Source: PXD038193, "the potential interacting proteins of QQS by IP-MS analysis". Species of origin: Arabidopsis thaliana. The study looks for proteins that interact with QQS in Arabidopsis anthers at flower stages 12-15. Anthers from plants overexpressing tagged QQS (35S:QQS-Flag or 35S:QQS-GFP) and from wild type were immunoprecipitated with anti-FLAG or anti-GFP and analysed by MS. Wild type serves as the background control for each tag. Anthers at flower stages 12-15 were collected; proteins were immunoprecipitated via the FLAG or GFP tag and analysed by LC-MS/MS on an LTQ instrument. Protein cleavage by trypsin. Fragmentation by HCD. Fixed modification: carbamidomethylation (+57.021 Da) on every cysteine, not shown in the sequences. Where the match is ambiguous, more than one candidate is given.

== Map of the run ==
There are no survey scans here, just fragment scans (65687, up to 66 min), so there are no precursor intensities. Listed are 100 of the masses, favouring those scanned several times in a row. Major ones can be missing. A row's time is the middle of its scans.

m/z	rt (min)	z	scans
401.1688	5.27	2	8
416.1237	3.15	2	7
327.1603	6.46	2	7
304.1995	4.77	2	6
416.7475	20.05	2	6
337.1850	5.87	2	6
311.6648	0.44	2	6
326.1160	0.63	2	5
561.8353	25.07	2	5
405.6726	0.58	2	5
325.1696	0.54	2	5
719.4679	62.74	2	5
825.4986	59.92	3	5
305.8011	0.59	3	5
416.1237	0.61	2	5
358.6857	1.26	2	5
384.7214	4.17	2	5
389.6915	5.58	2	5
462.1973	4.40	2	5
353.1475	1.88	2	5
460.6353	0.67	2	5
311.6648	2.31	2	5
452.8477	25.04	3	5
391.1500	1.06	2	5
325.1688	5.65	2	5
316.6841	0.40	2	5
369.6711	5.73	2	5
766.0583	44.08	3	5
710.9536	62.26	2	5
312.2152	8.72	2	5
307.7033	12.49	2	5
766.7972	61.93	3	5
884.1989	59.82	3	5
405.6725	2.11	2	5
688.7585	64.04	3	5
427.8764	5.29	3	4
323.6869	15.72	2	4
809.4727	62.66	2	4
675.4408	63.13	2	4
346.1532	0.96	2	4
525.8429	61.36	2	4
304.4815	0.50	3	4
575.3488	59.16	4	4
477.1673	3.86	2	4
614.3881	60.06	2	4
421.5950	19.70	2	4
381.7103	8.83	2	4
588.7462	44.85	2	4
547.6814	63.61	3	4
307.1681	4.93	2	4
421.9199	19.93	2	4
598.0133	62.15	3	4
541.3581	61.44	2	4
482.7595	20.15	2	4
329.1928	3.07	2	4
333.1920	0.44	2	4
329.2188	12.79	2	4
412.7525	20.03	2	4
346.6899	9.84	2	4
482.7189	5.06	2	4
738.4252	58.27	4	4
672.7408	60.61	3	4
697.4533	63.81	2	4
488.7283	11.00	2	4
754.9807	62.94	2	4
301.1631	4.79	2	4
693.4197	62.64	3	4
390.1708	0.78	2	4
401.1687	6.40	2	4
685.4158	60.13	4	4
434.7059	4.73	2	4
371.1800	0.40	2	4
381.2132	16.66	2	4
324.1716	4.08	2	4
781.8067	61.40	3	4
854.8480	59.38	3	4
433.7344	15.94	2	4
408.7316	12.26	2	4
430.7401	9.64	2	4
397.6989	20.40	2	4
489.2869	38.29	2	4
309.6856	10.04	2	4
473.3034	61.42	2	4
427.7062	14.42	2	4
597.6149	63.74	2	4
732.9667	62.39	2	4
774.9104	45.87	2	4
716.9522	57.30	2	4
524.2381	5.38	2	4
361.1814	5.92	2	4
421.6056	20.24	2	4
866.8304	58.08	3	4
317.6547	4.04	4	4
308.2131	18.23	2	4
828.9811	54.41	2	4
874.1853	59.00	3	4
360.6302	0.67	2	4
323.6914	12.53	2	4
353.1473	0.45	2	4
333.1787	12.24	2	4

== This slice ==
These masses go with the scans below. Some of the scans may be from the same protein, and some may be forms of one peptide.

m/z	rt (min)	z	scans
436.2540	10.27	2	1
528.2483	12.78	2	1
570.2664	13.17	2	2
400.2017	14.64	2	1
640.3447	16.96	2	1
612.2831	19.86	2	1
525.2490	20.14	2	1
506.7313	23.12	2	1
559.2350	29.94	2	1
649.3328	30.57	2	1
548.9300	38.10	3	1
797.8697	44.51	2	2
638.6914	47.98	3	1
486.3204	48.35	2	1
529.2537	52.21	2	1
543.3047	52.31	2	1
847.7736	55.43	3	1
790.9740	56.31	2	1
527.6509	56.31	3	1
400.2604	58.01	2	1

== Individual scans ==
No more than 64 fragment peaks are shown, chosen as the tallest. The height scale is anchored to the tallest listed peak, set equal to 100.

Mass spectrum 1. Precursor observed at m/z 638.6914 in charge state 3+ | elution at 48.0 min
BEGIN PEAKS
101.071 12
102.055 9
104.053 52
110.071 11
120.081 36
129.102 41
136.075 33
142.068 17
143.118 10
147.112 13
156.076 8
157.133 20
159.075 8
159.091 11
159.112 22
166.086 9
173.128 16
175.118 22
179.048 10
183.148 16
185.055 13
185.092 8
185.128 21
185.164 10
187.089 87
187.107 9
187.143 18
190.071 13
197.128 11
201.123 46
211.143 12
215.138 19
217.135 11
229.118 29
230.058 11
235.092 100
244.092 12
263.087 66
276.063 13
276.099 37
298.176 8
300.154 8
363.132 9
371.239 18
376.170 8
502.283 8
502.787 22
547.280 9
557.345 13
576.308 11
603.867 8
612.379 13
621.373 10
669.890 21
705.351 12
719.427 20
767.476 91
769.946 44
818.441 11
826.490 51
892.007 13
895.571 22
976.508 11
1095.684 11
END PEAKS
Annotation: y1 +R = 175.118 | y3 +PV = 371.239 | y5 +SV = 557.345 | y7 +PI = 767.476 | y8 +K = 895.571 | y10 +SL = 1095.684 | y11^2 +Q = 612.379 | y12^2 +D = 669.890 | y13^2 +V = 719.427 | y14^2 +T = 769.946 | y15^2 +L = 826.490 | y16^2 +M = 892.007 | b2 +MM = 263.087 | b3 +L = 376.170 | y11-NH3^2 = 603.867 | a2 = 235.092 | internal-SV-CO = 159.112 | internal-TV-CO = 173.128 | internal-PI-CO = 183.148 | internal-SV = 187.107 | internal-LT-CO = 187.143 | internal-VP = 197.128 | internal-TV = 201.123 | internal-PI = 211.143 | internal-LT = 215.138 | internal-DQ = 244.092 | internal-PIS = 298.176 | Imm-Q = 101.071 | Imm-M = 104.053
Peptide call: MMLTVDQSLKPISVPVR - near certain, 99%
From: 26S proteasome non-ATPase regulatory subunit 2 homolog B (RPN1B, Q6XJG8)
Further peaks fit a co-eluting peptide: DIASALESISNR/2 at m/z 638.33, with b2 = 229.118 | b3 = 300.154 | y5 = 576.308 | y6 = 705.351 | y9 = 976.508

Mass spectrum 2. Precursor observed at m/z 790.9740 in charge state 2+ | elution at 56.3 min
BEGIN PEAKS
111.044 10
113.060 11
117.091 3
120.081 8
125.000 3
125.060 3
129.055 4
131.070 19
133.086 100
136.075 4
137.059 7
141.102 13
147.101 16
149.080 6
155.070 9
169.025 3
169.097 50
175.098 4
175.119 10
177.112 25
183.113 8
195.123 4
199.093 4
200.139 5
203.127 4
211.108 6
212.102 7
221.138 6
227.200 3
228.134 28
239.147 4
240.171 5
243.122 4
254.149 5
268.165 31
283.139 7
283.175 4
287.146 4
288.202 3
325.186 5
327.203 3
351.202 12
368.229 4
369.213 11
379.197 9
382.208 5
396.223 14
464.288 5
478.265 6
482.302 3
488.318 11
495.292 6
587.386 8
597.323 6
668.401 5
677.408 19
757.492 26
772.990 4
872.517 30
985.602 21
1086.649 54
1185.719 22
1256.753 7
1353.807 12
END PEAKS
Annotation: y1 +R = 175.119 | y2 +L = 288.202 | y4 +SL = 488.318 | y5 +V = 587.386 | y7 +GL = 757.492 | y8 +D = 872.517 | y9 +L = 985.602 | y10 +T = 1086.649 | y11 +V = 1185.719 | y12 +A = 1256.753 | y13 +P = 1353.807 | y13^2 = 677.408 | b2 +LN = 228.134 | b3 +P = 325.186 | b4 +A = 396.223 | b5 +V = 495.292 | y13-H2O^2 = 668.401 | b2-NH3 = 211.108 | b4-NH3 = 379.197 | b5-NH3 = 478.265 | a2 = 200.139 | a4 = 368.229 | internal-PA-CO = 141.102 | internal-PA = 169.097 | internal-NP = 212.102 | internal-PAV = 268.165 | internal-NPA = 283.139 | internal-PAVT = 369.213 | internal-NPAV = 382.208 | internal-PAVTLD = 597.323
Peptide call: LNPAVTLDGLVSLLR - near certain, 99%
From: GRR1-like protein 1 (GRH1, Q9ZR12)

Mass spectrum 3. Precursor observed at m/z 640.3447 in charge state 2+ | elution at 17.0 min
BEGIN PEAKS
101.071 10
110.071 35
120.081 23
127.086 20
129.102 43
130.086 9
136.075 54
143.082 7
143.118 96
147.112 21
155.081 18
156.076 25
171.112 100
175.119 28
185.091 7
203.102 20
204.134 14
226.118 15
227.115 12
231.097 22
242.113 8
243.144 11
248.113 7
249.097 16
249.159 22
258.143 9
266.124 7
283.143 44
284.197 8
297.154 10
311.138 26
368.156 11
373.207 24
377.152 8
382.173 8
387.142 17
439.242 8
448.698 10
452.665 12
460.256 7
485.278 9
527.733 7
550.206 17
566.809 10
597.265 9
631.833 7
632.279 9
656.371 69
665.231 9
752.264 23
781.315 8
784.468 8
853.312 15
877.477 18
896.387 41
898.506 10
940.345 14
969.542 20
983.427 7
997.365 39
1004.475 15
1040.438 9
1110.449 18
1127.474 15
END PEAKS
Annotation: y1 +R = 175.119 | y6 = 656.371 | y7 +K = 784.468 | y8 +N = 898.506 | y9 +A = 969.542 | y9^2 = 485.278 | y10^2 +Y = 566.809 | b2 +FY = 311.138 | b3 +A = 382.173 | a2 = 283.143 | prec-NH3^2 = 631.833 | Imm-F = 120.081 | Imm-Y = 136.075
Peptide call: FYANKPELAAR - near certain, 99%
From: Transport protein particle (TRAPP) component (TRAPPC6, Q9CAW4)

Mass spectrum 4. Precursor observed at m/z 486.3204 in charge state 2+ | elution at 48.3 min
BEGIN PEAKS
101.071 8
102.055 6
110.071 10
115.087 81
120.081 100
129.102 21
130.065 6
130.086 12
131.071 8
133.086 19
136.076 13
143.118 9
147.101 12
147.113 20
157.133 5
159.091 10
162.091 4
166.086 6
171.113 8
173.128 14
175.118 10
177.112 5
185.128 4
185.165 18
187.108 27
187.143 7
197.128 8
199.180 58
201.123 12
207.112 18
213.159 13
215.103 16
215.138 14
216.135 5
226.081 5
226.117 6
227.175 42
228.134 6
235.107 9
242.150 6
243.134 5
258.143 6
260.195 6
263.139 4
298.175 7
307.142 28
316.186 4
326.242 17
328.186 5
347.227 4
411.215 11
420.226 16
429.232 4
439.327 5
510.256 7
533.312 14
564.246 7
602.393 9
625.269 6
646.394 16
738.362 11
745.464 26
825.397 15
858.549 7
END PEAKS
Annotation: y1 +K = 147.113 | y2 +C = 307.142 | y3 +L = 420.226 | y4 +L = 533.312 | y5 +I = 646.394 | y6 +V = 745.464 | y7 +L = 858.549 | b2 +IL = 227.175 | b3 +V = 326.242 | b4 +I = 439.327 | y1-H2O = 129.102 | y1-NH3 = 130.086 | a2 = 199.180
Peptide call: ILVILLCK - near certain, 98%
From: Guanine nucleotide exchange factor SPIKE 1 (SPK1, Q8SAB7)

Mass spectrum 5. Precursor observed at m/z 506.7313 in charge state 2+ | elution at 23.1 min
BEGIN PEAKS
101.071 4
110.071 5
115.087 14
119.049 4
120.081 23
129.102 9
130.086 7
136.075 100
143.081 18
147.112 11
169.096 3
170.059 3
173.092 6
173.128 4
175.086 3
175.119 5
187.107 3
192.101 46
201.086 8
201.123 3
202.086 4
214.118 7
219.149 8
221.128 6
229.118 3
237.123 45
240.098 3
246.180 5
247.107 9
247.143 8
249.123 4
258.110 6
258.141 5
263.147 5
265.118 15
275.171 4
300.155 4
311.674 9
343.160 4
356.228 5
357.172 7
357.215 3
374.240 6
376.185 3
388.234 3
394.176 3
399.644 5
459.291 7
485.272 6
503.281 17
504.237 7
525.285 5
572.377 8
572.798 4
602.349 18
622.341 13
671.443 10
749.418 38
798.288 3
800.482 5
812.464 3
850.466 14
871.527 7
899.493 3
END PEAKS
Annotation: none made
Peptide call: none found
Seems to contain ions of: AAAEVLALQK/2 at m/z 507.30, with b2 = 143.081 | y1 = 147.112 | b3 = 214.118 | y2 = 275.171 | b4 = 343.160 | y4 = 459.291 | y5 = 572.377 | y6 = 671.443 | y7 = 800.482 | y8 = 871.527

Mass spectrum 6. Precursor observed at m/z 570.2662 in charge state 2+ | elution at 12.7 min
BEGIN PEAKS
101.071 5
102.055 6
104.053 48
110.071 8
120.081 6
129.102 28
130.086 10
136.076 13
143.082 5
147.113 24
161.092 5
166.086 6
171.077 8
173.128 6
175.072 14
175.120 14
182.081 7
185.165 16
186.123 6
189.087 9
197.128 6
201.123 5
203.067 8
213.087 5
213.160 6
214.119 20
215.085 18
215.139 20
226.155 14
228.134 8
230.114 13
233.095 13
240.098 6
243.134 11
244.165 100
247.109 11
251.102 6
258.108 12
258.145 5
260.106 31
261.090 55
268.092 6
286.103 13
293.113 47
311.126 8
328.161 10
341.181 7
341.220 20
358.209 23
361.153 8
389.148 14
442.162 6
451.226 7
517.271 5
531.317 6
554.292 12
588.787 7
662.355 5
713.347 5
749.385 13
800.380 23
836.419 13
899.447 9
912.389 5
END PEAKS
Annotation: y1 +K = 147.113 | y2 +P = 244.165 | y5 +TSV = 531.317 | y6 +M = 662.355 | y7 +S = 749.385 | y8 +S = 836.419 | b2 +DS = 203.067 | y1-H2O = 129.102 | y1-NH3 = 130.086 | y2-H2O = 226.155 | b3-H2O = 286.103 | a2 = 175.072 | Imm-M = 104.053
Peptide call: DSTSSMTSVPK - near certain, 99%
From: 26S proteasome non-ATPase regulatory subunit 2 homolog B (RPN1B, Q6XJG8)

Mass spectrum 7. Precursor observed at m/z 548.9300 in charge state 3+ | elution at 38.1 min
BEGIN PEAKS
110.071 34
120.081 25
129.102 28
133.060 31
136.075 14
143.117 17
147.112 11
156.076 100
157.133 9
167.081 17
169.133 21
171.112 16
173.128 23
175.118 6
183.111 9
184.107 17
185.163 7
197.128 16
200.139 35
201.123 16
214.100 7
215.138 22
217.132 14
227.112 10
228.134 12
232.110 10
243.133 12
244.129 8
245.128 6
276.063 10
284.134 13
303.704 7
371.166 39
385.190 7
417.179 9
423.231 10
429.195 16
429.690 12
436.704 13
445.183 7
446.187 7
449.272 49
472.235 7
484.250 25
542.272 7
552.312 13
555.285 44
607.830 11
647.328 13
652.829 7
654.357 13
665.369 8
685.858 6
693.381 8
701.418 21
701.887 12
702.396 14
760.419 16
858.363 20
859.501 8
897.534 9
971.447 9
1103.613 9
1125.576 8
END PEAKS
Annotation: y1 +K = 147.112 | y5 = 555.285 | y11 = 1125.576 | b2 +DC = 276.063 | y1-H2O = 129.102 | y2-H2O = 200.139 | y2-NH3 = 201.123 | Imm-H = 110.071 | Imm-F = 120.081
Peptide call: DCPFGDTALLEHAAK - very likely, 90%
From: GRR1-like protein 1 (GRH1, Q9ZR12)

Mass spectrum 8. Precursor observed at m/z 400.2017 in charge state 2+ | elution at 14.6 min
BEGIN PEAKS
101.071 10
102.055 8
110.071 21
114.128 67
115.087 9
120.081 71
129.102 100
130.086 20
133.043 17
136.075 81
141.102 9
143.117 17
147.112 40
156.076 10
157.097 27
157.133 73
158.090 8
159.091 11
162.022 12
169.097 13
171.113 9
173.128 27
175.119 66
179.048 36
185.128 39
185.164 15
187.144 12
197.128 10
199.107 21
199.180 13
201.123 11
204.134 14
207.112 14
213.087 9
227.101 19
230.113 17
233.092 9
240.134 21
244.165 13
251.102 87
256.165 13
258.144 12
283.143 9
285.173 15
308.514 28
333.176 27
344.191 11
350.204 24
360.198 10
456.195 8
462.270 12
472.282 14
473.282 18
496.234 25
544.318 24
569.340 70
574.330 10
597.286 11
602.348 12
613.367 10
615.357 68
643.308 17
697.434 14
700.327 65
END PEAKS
Annotation: y1 +K = 147.112 | y3 +GE = 333.176 | y4 +Y = 496.234 | y5 +F = 643.308 | y6 +G = 700.327 | b2 +VG = 157.097 | y1-NH3 = 130.086 | y2-H2O = 258.144 | a2 = 129.102 | Imm-E = 102.055 | Imm-F = 120.081 | Imm-Y = 136.075
Peptide call: VGFYGEK - near certain, 99%
From: Guanine nucleotide exchange factor SPIKE 1 (SPK1, Q8SAB7)

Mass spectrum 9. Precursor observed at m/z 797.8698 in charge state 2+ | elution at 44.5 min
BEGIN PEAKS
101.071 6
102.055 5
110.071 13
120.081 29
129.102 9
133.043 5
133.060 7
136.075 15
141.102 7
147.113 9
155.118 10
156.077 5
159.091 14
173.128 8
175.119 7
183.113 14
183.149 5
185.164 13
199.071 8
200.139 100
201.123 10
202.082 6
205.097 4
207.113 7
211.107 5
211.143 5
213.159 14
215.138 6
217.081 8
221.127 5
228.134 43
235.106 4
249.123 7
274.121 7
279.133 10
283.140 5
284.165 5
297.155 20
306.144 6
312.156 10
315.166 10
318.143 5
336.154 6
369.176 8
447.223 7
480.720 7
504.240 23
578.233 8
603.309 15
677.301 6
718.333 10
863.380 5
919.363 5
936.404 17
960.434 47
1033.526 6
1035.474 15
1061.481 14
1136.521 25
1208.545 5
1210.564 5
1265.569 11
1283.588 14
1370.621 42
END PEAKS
Annotation: y1 +R = 175.119 | y4 +ECN = 578.233 | y5 +V = 677.301 | y6 +W = 863.380 | y7 +P = 960.434 | y7^2 = 480.720 | y8 +T = 1061.481 | y9 +F = 1208.545 | y10 +G = 1265.569 | b2 +ES = 217.081 | b2-H2O = 199.071 | b3-H2O = 312.156 | b4-H2O = 369.176 | a1 = 102.055 | internal-GFT = 306.144 | Imm-F = 120.081 | Imm-C(cam) = 133.043 | Imm-W = 159.091
Peptide call: ESIGFTPWVECNR - near certain, 99%
From: Ribonuclease 1 (RNS1, P42813)

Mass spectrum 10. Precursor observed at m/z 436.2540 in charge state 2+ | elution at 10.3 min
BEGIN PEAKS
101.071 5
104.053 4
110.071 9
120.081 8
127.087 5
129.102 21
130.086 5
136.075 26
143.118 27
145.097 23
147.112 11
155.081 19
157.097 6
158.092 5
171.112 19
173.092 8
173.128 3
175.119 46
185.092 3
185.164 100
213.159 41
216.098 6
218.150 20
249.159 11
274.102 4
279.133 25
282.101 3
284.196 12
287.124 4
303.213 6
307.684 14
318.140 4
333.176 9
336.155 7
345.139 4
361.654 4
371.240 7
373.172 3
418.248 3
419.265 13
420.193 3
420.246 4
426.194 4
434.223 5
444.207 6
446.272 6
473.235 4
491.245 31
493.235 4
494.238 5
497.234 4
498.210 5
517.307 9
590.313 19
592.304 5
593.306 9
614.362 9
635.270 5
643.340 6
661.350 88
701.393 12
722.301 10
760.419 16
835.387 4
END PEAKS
Annotation: y1 +R = 175.119 | y4 +AVT = 446.272 | y5 +A = 517.307 | y6 +P = 614.362 | y6^2 = 307.684 | y7 +S = 701.393 | b2 +AV = 171.112 | y1-NH3 = 158.092 | a2 = 143.118
Peptide call: AVSPAAVTR - near certain, 99%
From: GRR1-like protein 1 (GRH1, Q9ZR12)

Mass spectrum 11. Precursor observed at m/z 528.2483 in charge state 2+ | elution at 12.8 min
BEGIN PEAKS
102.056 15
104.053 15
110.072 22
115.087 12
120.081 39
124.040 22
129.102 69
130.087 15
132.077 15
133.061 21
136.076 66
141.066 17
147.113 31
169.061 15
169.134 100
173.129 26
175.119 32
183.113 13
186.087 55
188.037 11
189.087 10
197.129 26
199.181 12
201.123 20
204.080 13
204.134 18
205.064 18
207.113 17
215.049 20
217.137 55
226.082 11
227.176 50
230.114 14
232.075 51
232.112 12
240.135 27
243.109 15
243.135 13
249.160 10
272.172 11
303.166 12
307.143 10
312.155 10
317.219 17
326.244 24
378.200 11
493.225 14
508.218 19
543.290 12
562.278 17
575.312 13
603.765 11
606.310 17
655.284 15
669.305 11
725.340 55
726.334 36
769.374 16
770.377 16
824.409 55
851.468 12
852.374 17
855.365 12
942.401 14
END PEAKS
Annotation: y1 +K = 147.113 | y2 +C = 307.143 | y4 +SN = 508.218 | y5 +F = 655.284 | y7 +EA = 855.365 | y8 +S = 942.401 | b2 +LS = 201.123 | y1-H2O = 129.102 | y1-NH3 = 130.087 | b2-H2O = 183.113 | b3-H2O = 312.155 | a2 = 173.129 | Imm-E = 102.056 | Imm-F = 120.081
Peptide call: LSEAFSNCK - very likely, 90%
From: GRR1-like protein 1 (GRH1, Q9ZR12)
Further peaks fit a co-eluting peptide: ANVYLDSSGK/2 at m/z 527.27, with b2 = 186.087 | y2 = 204.134 | y4 = 378.200 | y5 = 493.225 | y6 = 606.310 | y7 = 769.374

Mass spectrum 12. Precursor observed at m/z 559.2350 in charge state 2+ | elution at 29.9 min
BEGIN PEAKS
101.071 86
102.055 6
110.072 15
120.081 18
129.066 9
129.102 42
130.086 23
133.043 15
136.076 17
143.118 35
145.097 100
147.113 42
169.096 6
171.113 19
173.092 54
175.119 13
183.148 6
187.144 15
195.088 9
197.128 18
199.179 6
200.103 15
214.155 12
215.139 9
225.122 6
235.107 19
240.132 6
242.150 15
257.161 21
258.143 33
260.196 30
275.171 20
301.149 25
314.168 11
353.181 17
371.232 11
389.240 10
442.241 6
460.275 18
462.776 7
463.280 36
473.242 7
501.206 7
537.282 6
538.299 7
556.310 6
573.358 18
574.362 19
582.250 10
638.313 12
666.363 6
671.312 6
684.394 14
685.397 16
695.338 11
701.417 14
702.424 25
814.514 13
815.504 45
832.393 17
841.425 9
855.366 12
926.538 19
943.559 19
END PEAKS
Annotation: y1 +R = 175.119 | y4 +EYD = 582.250 | y5 +L = 695.338 | y6 +C = 855.366 | a2 = 235.107 | Imm-E = 102.055 | Imm-F = 120.081 | Imm-C(cam) = 133.043 | Imm-Y = 136.076
Peptide call: DFCLEYDR - likely, 75%
From: Guanine nucleotide exchange factor SPIKE 1 (SPK1, Q8SAB7), if the peptide is right

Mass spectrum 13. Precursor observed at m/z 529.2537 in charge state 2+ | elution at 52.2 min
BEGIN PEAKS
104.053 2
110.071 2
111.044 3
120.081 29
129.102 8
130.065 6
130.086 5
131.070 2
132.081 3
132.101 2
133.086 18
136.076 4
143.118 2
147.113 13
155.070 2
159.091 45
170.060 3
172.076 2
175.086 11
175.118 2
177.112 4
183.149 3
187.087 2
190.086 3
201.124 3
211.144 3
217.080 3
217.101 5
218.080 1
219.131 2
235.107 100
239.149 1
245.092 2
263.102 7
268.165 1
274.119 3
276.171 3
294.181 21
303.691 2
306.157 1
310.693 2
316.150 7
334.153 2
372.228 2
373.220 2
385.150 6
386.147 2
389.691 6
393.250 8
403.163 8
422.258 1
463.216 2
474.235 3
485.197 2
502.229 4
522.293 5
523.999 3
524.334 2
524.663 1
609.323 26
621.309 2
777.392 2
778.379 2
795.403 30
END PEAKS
Annotation: y1 +K = 147.113 | y2 +F = 294.181 | y3 +V = 393.250 | y4 +E = 522.293 | y5 +S = 609.323 | y6 +W = 795.403 | b2 +DF = 263.102 | y1-H2O = 129.102 | y1-NH3 = 130.086 | y2-H2O = 276.171 | y6-H2O = 777.392 | y6-NH3 = 778.379 | y6-NH3^2 = 389.691 | b2-H2O = 245.092 | a2 = 235.107 | internal-SE = 217.080 | internal-WS = 274.119 | internal-SEV = 316.150 | internal-FW = 334.153 | internal-WSE-H2O = 385.150 | internal-WSE = 403.163 | internal-SEVF = 463.216 | internal-WSEV = 502.229 | Imm-F = 120.081 | Imm-W = 159.091
Peptide call: DFWSEVFK - near certain, 99%
From: Transport protein particle (TRAPP) component (TRAPPC6, Q9CAW4)

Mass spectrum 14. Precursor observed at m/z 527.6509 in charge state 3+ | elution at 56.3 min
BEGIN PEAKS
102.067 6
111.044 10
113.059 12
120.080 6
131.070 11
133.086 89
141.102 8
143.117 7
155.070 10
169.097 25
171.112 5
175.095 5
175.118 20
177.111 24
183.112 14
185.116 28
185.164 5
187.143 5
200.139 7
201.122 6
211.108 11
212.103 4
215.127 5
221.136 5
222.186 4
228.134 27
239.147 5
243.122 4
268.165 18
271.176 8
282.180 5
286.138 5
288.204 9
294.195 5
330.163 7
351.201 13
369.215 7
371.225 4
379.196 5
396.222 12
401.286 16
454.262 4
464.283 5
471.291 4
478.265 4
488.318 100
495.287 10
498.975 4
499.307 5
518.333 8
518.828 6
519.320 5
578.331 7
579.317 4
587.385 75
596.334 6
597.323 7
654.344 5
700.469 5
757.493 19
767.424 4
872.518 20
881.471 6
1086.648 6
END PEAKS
The same neutral mass as scan 2, at another charge and at about the same time. Recurring here: that scan's b5, y1, y2, y4, y5, y7, y8 and y10.
Annotation: y1 +R = 175.118 | y2 +L = 288.204 | y3 +L = 401.286 | y4 +S = 488.318 | y5 +V = 587.385 | y5^2 = 294.195 | y6 +L = 700.469 | y7 +G = 757.493 | y8 +D = 872.518 | y10 +TL = 1086.648 | b2 +LN = 228.134 | b4 +PA = 396.222 | b5 +V = 495.287 | b6 +T = 596.334 | b9 +LDG = 881.471 | y2-NH3 = 271.176 | y4-NH3 = 471.291 | b2-NH3 = 211.108 | b4-NH3 = 379.196 | b5-NH3 = 478.265 | b6-H2O = 578.331 | b6-NH3 = 579.317 | a2 = 200.139 | internal-PA-CO = 141.102 | internal-AV-CO = 143.117 | internal-PA = 169.097 | internal-AV = 171.112 | internal-VT-H2O = 183.112 | internal-VT = 201.122 | internal-NP = 212.103 | internal-PAV = 268.165 | internal-LDG = 286.138 | internal-TLD = 330.163 | internal-PAVTLD = 597.323
Peptide call: LNPAVTLDGLVSLLR - near certain, 99%
From: GRR1-like protein 1 (GRH1, Q9ZR12)

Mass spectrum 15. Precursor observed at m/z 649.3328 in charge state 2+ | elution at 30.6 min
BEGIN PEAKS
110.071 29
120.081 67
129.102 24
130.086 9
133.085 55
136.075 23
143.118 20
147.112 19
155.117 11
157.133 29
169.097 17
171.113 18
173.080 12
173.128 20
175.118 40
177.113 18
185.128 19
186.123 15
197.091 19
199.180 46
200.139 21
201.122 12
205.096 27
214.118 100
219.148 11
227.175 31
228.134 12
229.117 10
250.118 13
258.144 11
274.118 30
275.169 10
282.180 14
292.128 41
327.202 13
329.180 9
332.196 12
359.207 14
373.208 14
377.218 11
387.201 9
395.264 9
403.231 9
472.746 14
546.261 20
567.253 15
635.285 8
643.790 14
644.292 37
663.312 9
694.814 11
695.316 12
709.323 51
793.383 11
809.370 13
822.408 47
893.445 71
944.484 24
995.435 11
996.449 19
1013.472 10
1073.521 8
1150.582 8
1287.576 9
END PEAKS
Annotation: y1 +R = 175.118 | y4 +NQE = 546.261 | y5 +Y = 709.323 | y6 +L = 822.408 | y7 +A = 893.445 | y10 +GSI = 1150.582 | b2 +FG = 205.096 | b3 +S = 292.128 | b3-H2O = 274.118 | b4-H2O = 387.201 | internal-GSI = 258.144 | internal-GSIA = 329.180 | Imm-F = 120.081 | Imm-Y = 136.075
Peptide call: FGSIALYNQER - near certain, 99%
From: Guanine nucleotide exchange factor SPIKE 1 (SPK1, Q8SAB7)

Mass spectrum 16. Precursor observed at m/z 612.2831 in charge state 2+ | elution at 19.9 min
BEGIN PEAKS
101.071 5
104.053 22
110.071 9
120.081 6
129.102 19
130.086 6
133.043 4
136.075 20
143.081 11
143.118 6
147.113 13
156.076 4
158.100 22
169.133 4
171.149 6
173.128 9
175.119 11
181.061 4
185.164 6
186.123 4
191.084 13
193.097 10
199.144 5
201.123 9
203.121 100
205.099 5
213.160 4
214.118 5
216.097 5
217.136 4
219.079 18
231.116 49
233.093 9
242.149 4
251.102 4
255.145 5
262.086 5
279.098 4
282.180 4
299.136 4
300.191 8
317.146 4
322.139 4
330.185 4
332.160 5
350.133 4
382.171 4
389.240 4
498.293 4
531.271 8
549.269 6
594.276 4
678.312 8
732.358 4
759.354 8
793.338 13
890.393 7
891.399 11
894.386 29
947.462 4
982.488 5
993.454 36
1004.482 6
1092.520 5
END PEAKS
Annotation: y1 +K = 147.113 | y3 +LE = 389.240 | y4 +C = 549.269 | y5 +E = 678.312 | y6 +D = 793.338 | y7 +T = 894.386 | y8 +V = 993.454 | y9 +V = 1092.520 | b2 +MV = 231.116 | b3 +V = 330.185 | y1-H2O = 129.102 | y1-NH3 = 130.086 | a2 = 203.121 | internal-VV-CO = 171.149 | internal-VT-CO = 173.128 | internal-VV = 199.144 | internal-VT = 201.123 | internal-VVT-H2O = 282.180 | internal-VVT = 300.191 | Imm-M = 104.053 | Imm-C(cam) = 133.043
Peptide call: MVVTDECLEK - near certain, 99%
From: GRR1-like protein 1 (GRH1, Q9ZR12)

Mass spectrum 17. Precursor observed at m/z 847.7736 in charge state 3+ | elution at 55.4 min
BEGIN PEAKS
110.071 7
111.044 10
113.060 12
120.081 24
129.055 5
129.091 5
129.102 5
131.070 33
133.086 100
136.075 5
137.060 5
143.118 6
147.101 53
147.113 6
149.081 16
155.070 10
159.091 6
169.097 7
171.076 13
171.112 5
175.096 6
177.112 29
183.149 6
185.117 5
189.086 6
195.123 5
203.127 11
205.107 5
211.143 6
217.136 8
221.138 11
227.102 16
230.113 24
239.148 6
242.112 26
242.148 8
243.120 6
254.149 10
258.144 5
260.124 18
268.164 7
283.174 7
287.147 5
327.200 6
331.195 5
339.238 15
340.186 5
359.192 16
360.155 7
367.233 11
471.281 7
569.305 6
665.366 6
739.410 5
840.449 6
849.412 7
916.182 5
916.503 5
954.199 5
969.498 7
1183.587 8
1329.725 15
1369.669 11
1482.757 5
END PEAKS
Annotation: y1 +K = 147.113 | y5 = 569.305 | y7 +GL = 739.410 | y8 +T = 840.449 | y9 +E = 969.498 | y11 +DV = 1183.587 | y12 +W = 1369.669 | y13 +L = 1482.757 | b2 +TS = 189.086 | b3 +A = 260.124 | b4 +V = 359.192 | y1-H2O = 129.102 | y6-NH3 = 665.366 | b2-H2O = 171.076 | b3-H2O = 242.112 | a4 = 331.195 | internal-AVA = 242.148 | internal-SAV = 258.144 | Imm-H = 110.071 | Imm-W = 159.091
Peptide call: TSAVASLGMIQLWDVETGLGHLDK - very likely, 90%
From: 26S proteasome non-ATPase regulatory subunit 2 homolog B (RPN1B, Q6XJG8)

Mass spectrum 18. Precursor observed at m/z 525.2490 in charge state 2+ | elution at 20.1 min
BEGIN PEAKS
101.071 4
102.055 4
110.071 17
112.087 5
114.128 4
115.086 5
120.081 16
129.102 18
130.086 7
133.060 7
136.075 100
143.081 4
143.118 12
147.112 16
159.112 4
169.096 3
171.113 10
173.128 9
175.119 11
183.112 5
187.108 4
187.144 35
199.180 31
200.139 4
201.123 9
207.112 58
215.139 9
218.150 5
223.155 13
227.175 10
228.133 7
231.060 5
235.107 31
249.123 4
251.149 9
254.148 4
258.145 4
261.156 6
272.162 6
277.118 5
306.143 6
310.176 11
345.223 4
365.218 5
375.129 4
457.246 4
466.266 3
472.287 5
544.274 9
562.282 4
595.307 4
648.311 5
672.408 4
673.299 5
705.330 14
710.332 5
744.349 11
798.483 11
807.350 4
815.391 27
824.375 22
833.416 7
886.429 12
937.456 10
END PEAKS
Annotation: y1 +K = 147.112 | y2 +Y = 310.176 | y3 +F = 457.246 | y4 +S = 544.274 | y6 +AE = 744.349 | y7 +A = 815.391 | y8 +A = 886.429 | b2 +YA = 235.107 | b3 +A = 306.143 | y1-H2O = 129.102 | y1-NH3 = 130.086 | a2 = 207.112 | internal-AA-CO = 115.086 | internal-AA = 143.081 | Imm-E = 102.055 | Imm-F = 120.081 | Imm-Y = 136.075
Peptide call: YAAAESFYK - near certain, 99%
From: Guanine nucleotide exchange factor SPIKE 1 (SPK1, Q8SAB7)
Further peaks fit a co-eluting peptide: ILNDETFAK/2 at m/z 525.78, with y2 = 218.150 | b2 = 227.175 | y3 = 365.218 | y4 = 466.266 | y5 = 595.307 | y6 = 710.332 | y7 = 824.375 | y8 = 937.456

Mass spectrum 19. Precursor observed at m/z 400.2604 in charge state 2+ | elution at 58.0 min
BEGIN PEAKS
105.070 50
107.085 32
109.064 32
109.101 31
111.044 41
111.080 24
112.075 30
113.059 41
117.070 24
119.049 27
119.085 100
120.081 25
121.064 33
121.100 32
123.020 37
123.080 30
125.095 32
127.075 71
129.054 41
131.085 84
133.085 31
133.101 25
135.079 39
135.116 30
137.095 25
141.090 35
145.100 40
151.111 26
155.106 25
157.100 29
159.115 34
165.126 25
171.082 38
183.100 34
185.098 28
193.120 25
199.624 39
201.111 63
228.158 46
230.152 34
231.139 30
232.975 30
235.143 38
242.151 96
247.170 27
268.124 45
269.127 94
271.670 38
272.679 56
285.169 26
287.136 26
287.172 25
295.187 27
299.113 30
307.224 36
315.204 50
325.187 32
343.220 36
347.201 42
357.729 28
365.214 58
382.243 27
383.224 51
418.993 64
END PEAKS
Annotation: none made
Peptide call: none found

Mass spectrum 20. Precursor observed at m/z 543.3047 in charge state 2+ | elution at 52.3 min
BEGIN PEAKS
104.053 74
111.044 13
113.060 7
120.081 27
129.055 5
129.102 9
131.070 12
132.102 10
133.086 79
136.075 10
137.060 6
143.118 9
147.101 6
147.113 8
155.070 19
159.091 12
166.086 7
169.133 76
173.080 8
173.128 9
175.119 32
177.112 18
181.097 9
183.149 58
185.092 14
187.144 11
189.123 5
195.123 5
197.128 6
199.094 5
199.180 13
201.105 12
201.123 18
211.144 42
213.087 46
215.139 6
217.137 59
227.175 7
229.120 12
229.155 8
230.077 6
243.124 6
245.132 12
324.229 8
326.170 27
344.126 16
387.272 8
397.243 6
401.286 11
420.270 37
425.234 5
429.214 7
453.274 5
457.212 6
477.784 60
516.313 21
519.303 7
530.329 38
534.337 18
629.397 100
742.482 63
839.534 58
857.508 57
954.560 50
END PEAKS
Annotation: y1 +R = 175.119 | y3 +LL = 401.286 | y4 +E = 530.329 | y5 +V = 629.397 | y6 +L = 742.482 | y7 +D = 857.508 | y8 +P = 954.560 | y8^2 = 477.784 | b3 +MPD = 344.126 | b4 +L = 457.212 | a2 = 201.105 | a4 = 429.214 | internal-PDL = 326.170 | Imm-M = 104.053
Peptide call: MPDLVELLR - near certain, 99%
From: GRR1-like protein 1 (GRH1, Q9ZR12)

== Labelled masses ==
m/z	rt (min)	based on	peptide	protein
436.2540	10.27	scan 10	AVSPAAVTR	GRH1
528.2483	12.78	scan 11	LSEAFSNCK	GRH1
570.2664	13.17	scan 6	DSTSSMTSVPK	RPN1B
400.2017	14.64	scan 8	VGFYGEK	SPK1
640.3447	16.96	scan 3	FYANKPELAAR	TRAPPC6
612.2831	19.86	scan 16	MVVTDECLEK	GRH1
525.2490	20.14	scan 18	YAAAESFYK	SPK1
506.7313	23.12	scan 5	unknown	-
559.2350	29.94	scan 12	DFCLEYDR (uncertain)	SPK1, if the peptide is right
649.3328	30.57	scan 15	FGSIALYNQER	SPK1
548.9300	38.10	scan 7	DCPFGDTALLEHAAK	GRH1
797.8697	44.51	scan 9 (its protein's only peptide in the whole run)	ESIGFTPWVECNR	RNS1 (rests on one peptide)
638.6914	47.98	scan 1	MMLTVDQSLKPISVPVR	RPN1B
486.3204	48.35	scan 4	ILVILLCK	SPK1
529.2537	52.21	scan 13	DFWSEVFK	TRAPPC6
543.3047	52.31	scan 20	MPDLVELLR	GRH1
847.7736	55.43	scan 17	TSAVASLGMIQLWDVETGLGHLDK	RPN1B
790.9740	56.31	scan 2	LNPAVTLDGLVSLLR	GRH1
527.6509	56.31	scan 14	LNPAVTLDGLVSLLR	GRH1
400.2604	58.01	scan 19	unknown	-

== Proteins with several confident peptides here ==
- Scans 1, 6 and 17: 3 peptides of 26S proteasome non-ATPase regulatory subunit 2 homolog B (RPN1B, Q6XJG8). These scans cover residues 78-88, 413-436 and 811-827 of its 891 residues.
- Scans 2, 7, 10, 11, 14, 16 and 20: 6 peptides of GRR1-like protein 1 (GRH1, Q9ZR12). These scans cover residues 51-59, 111-120, 214-228, 253-261, 299-307 and 486-500 of its 585 residues.
- Scans 3 and 13: 2 peptides of Transport protein particle (TRAPP) component (TRAPPC6, Q9CAW4). These scans cover residues 25-35 and 72-79 of its 173 residues.
- Scans 4, 8, 15 and 18: 4 peptides of Guanine nucleotide exchange factor SPIKE 1 (SPK1, Q8SAB7). These scans cover residues 171-181, 933-940, 1368-1376 and 1544-1550 of its 1830 residues. Scan 12 may belong here too.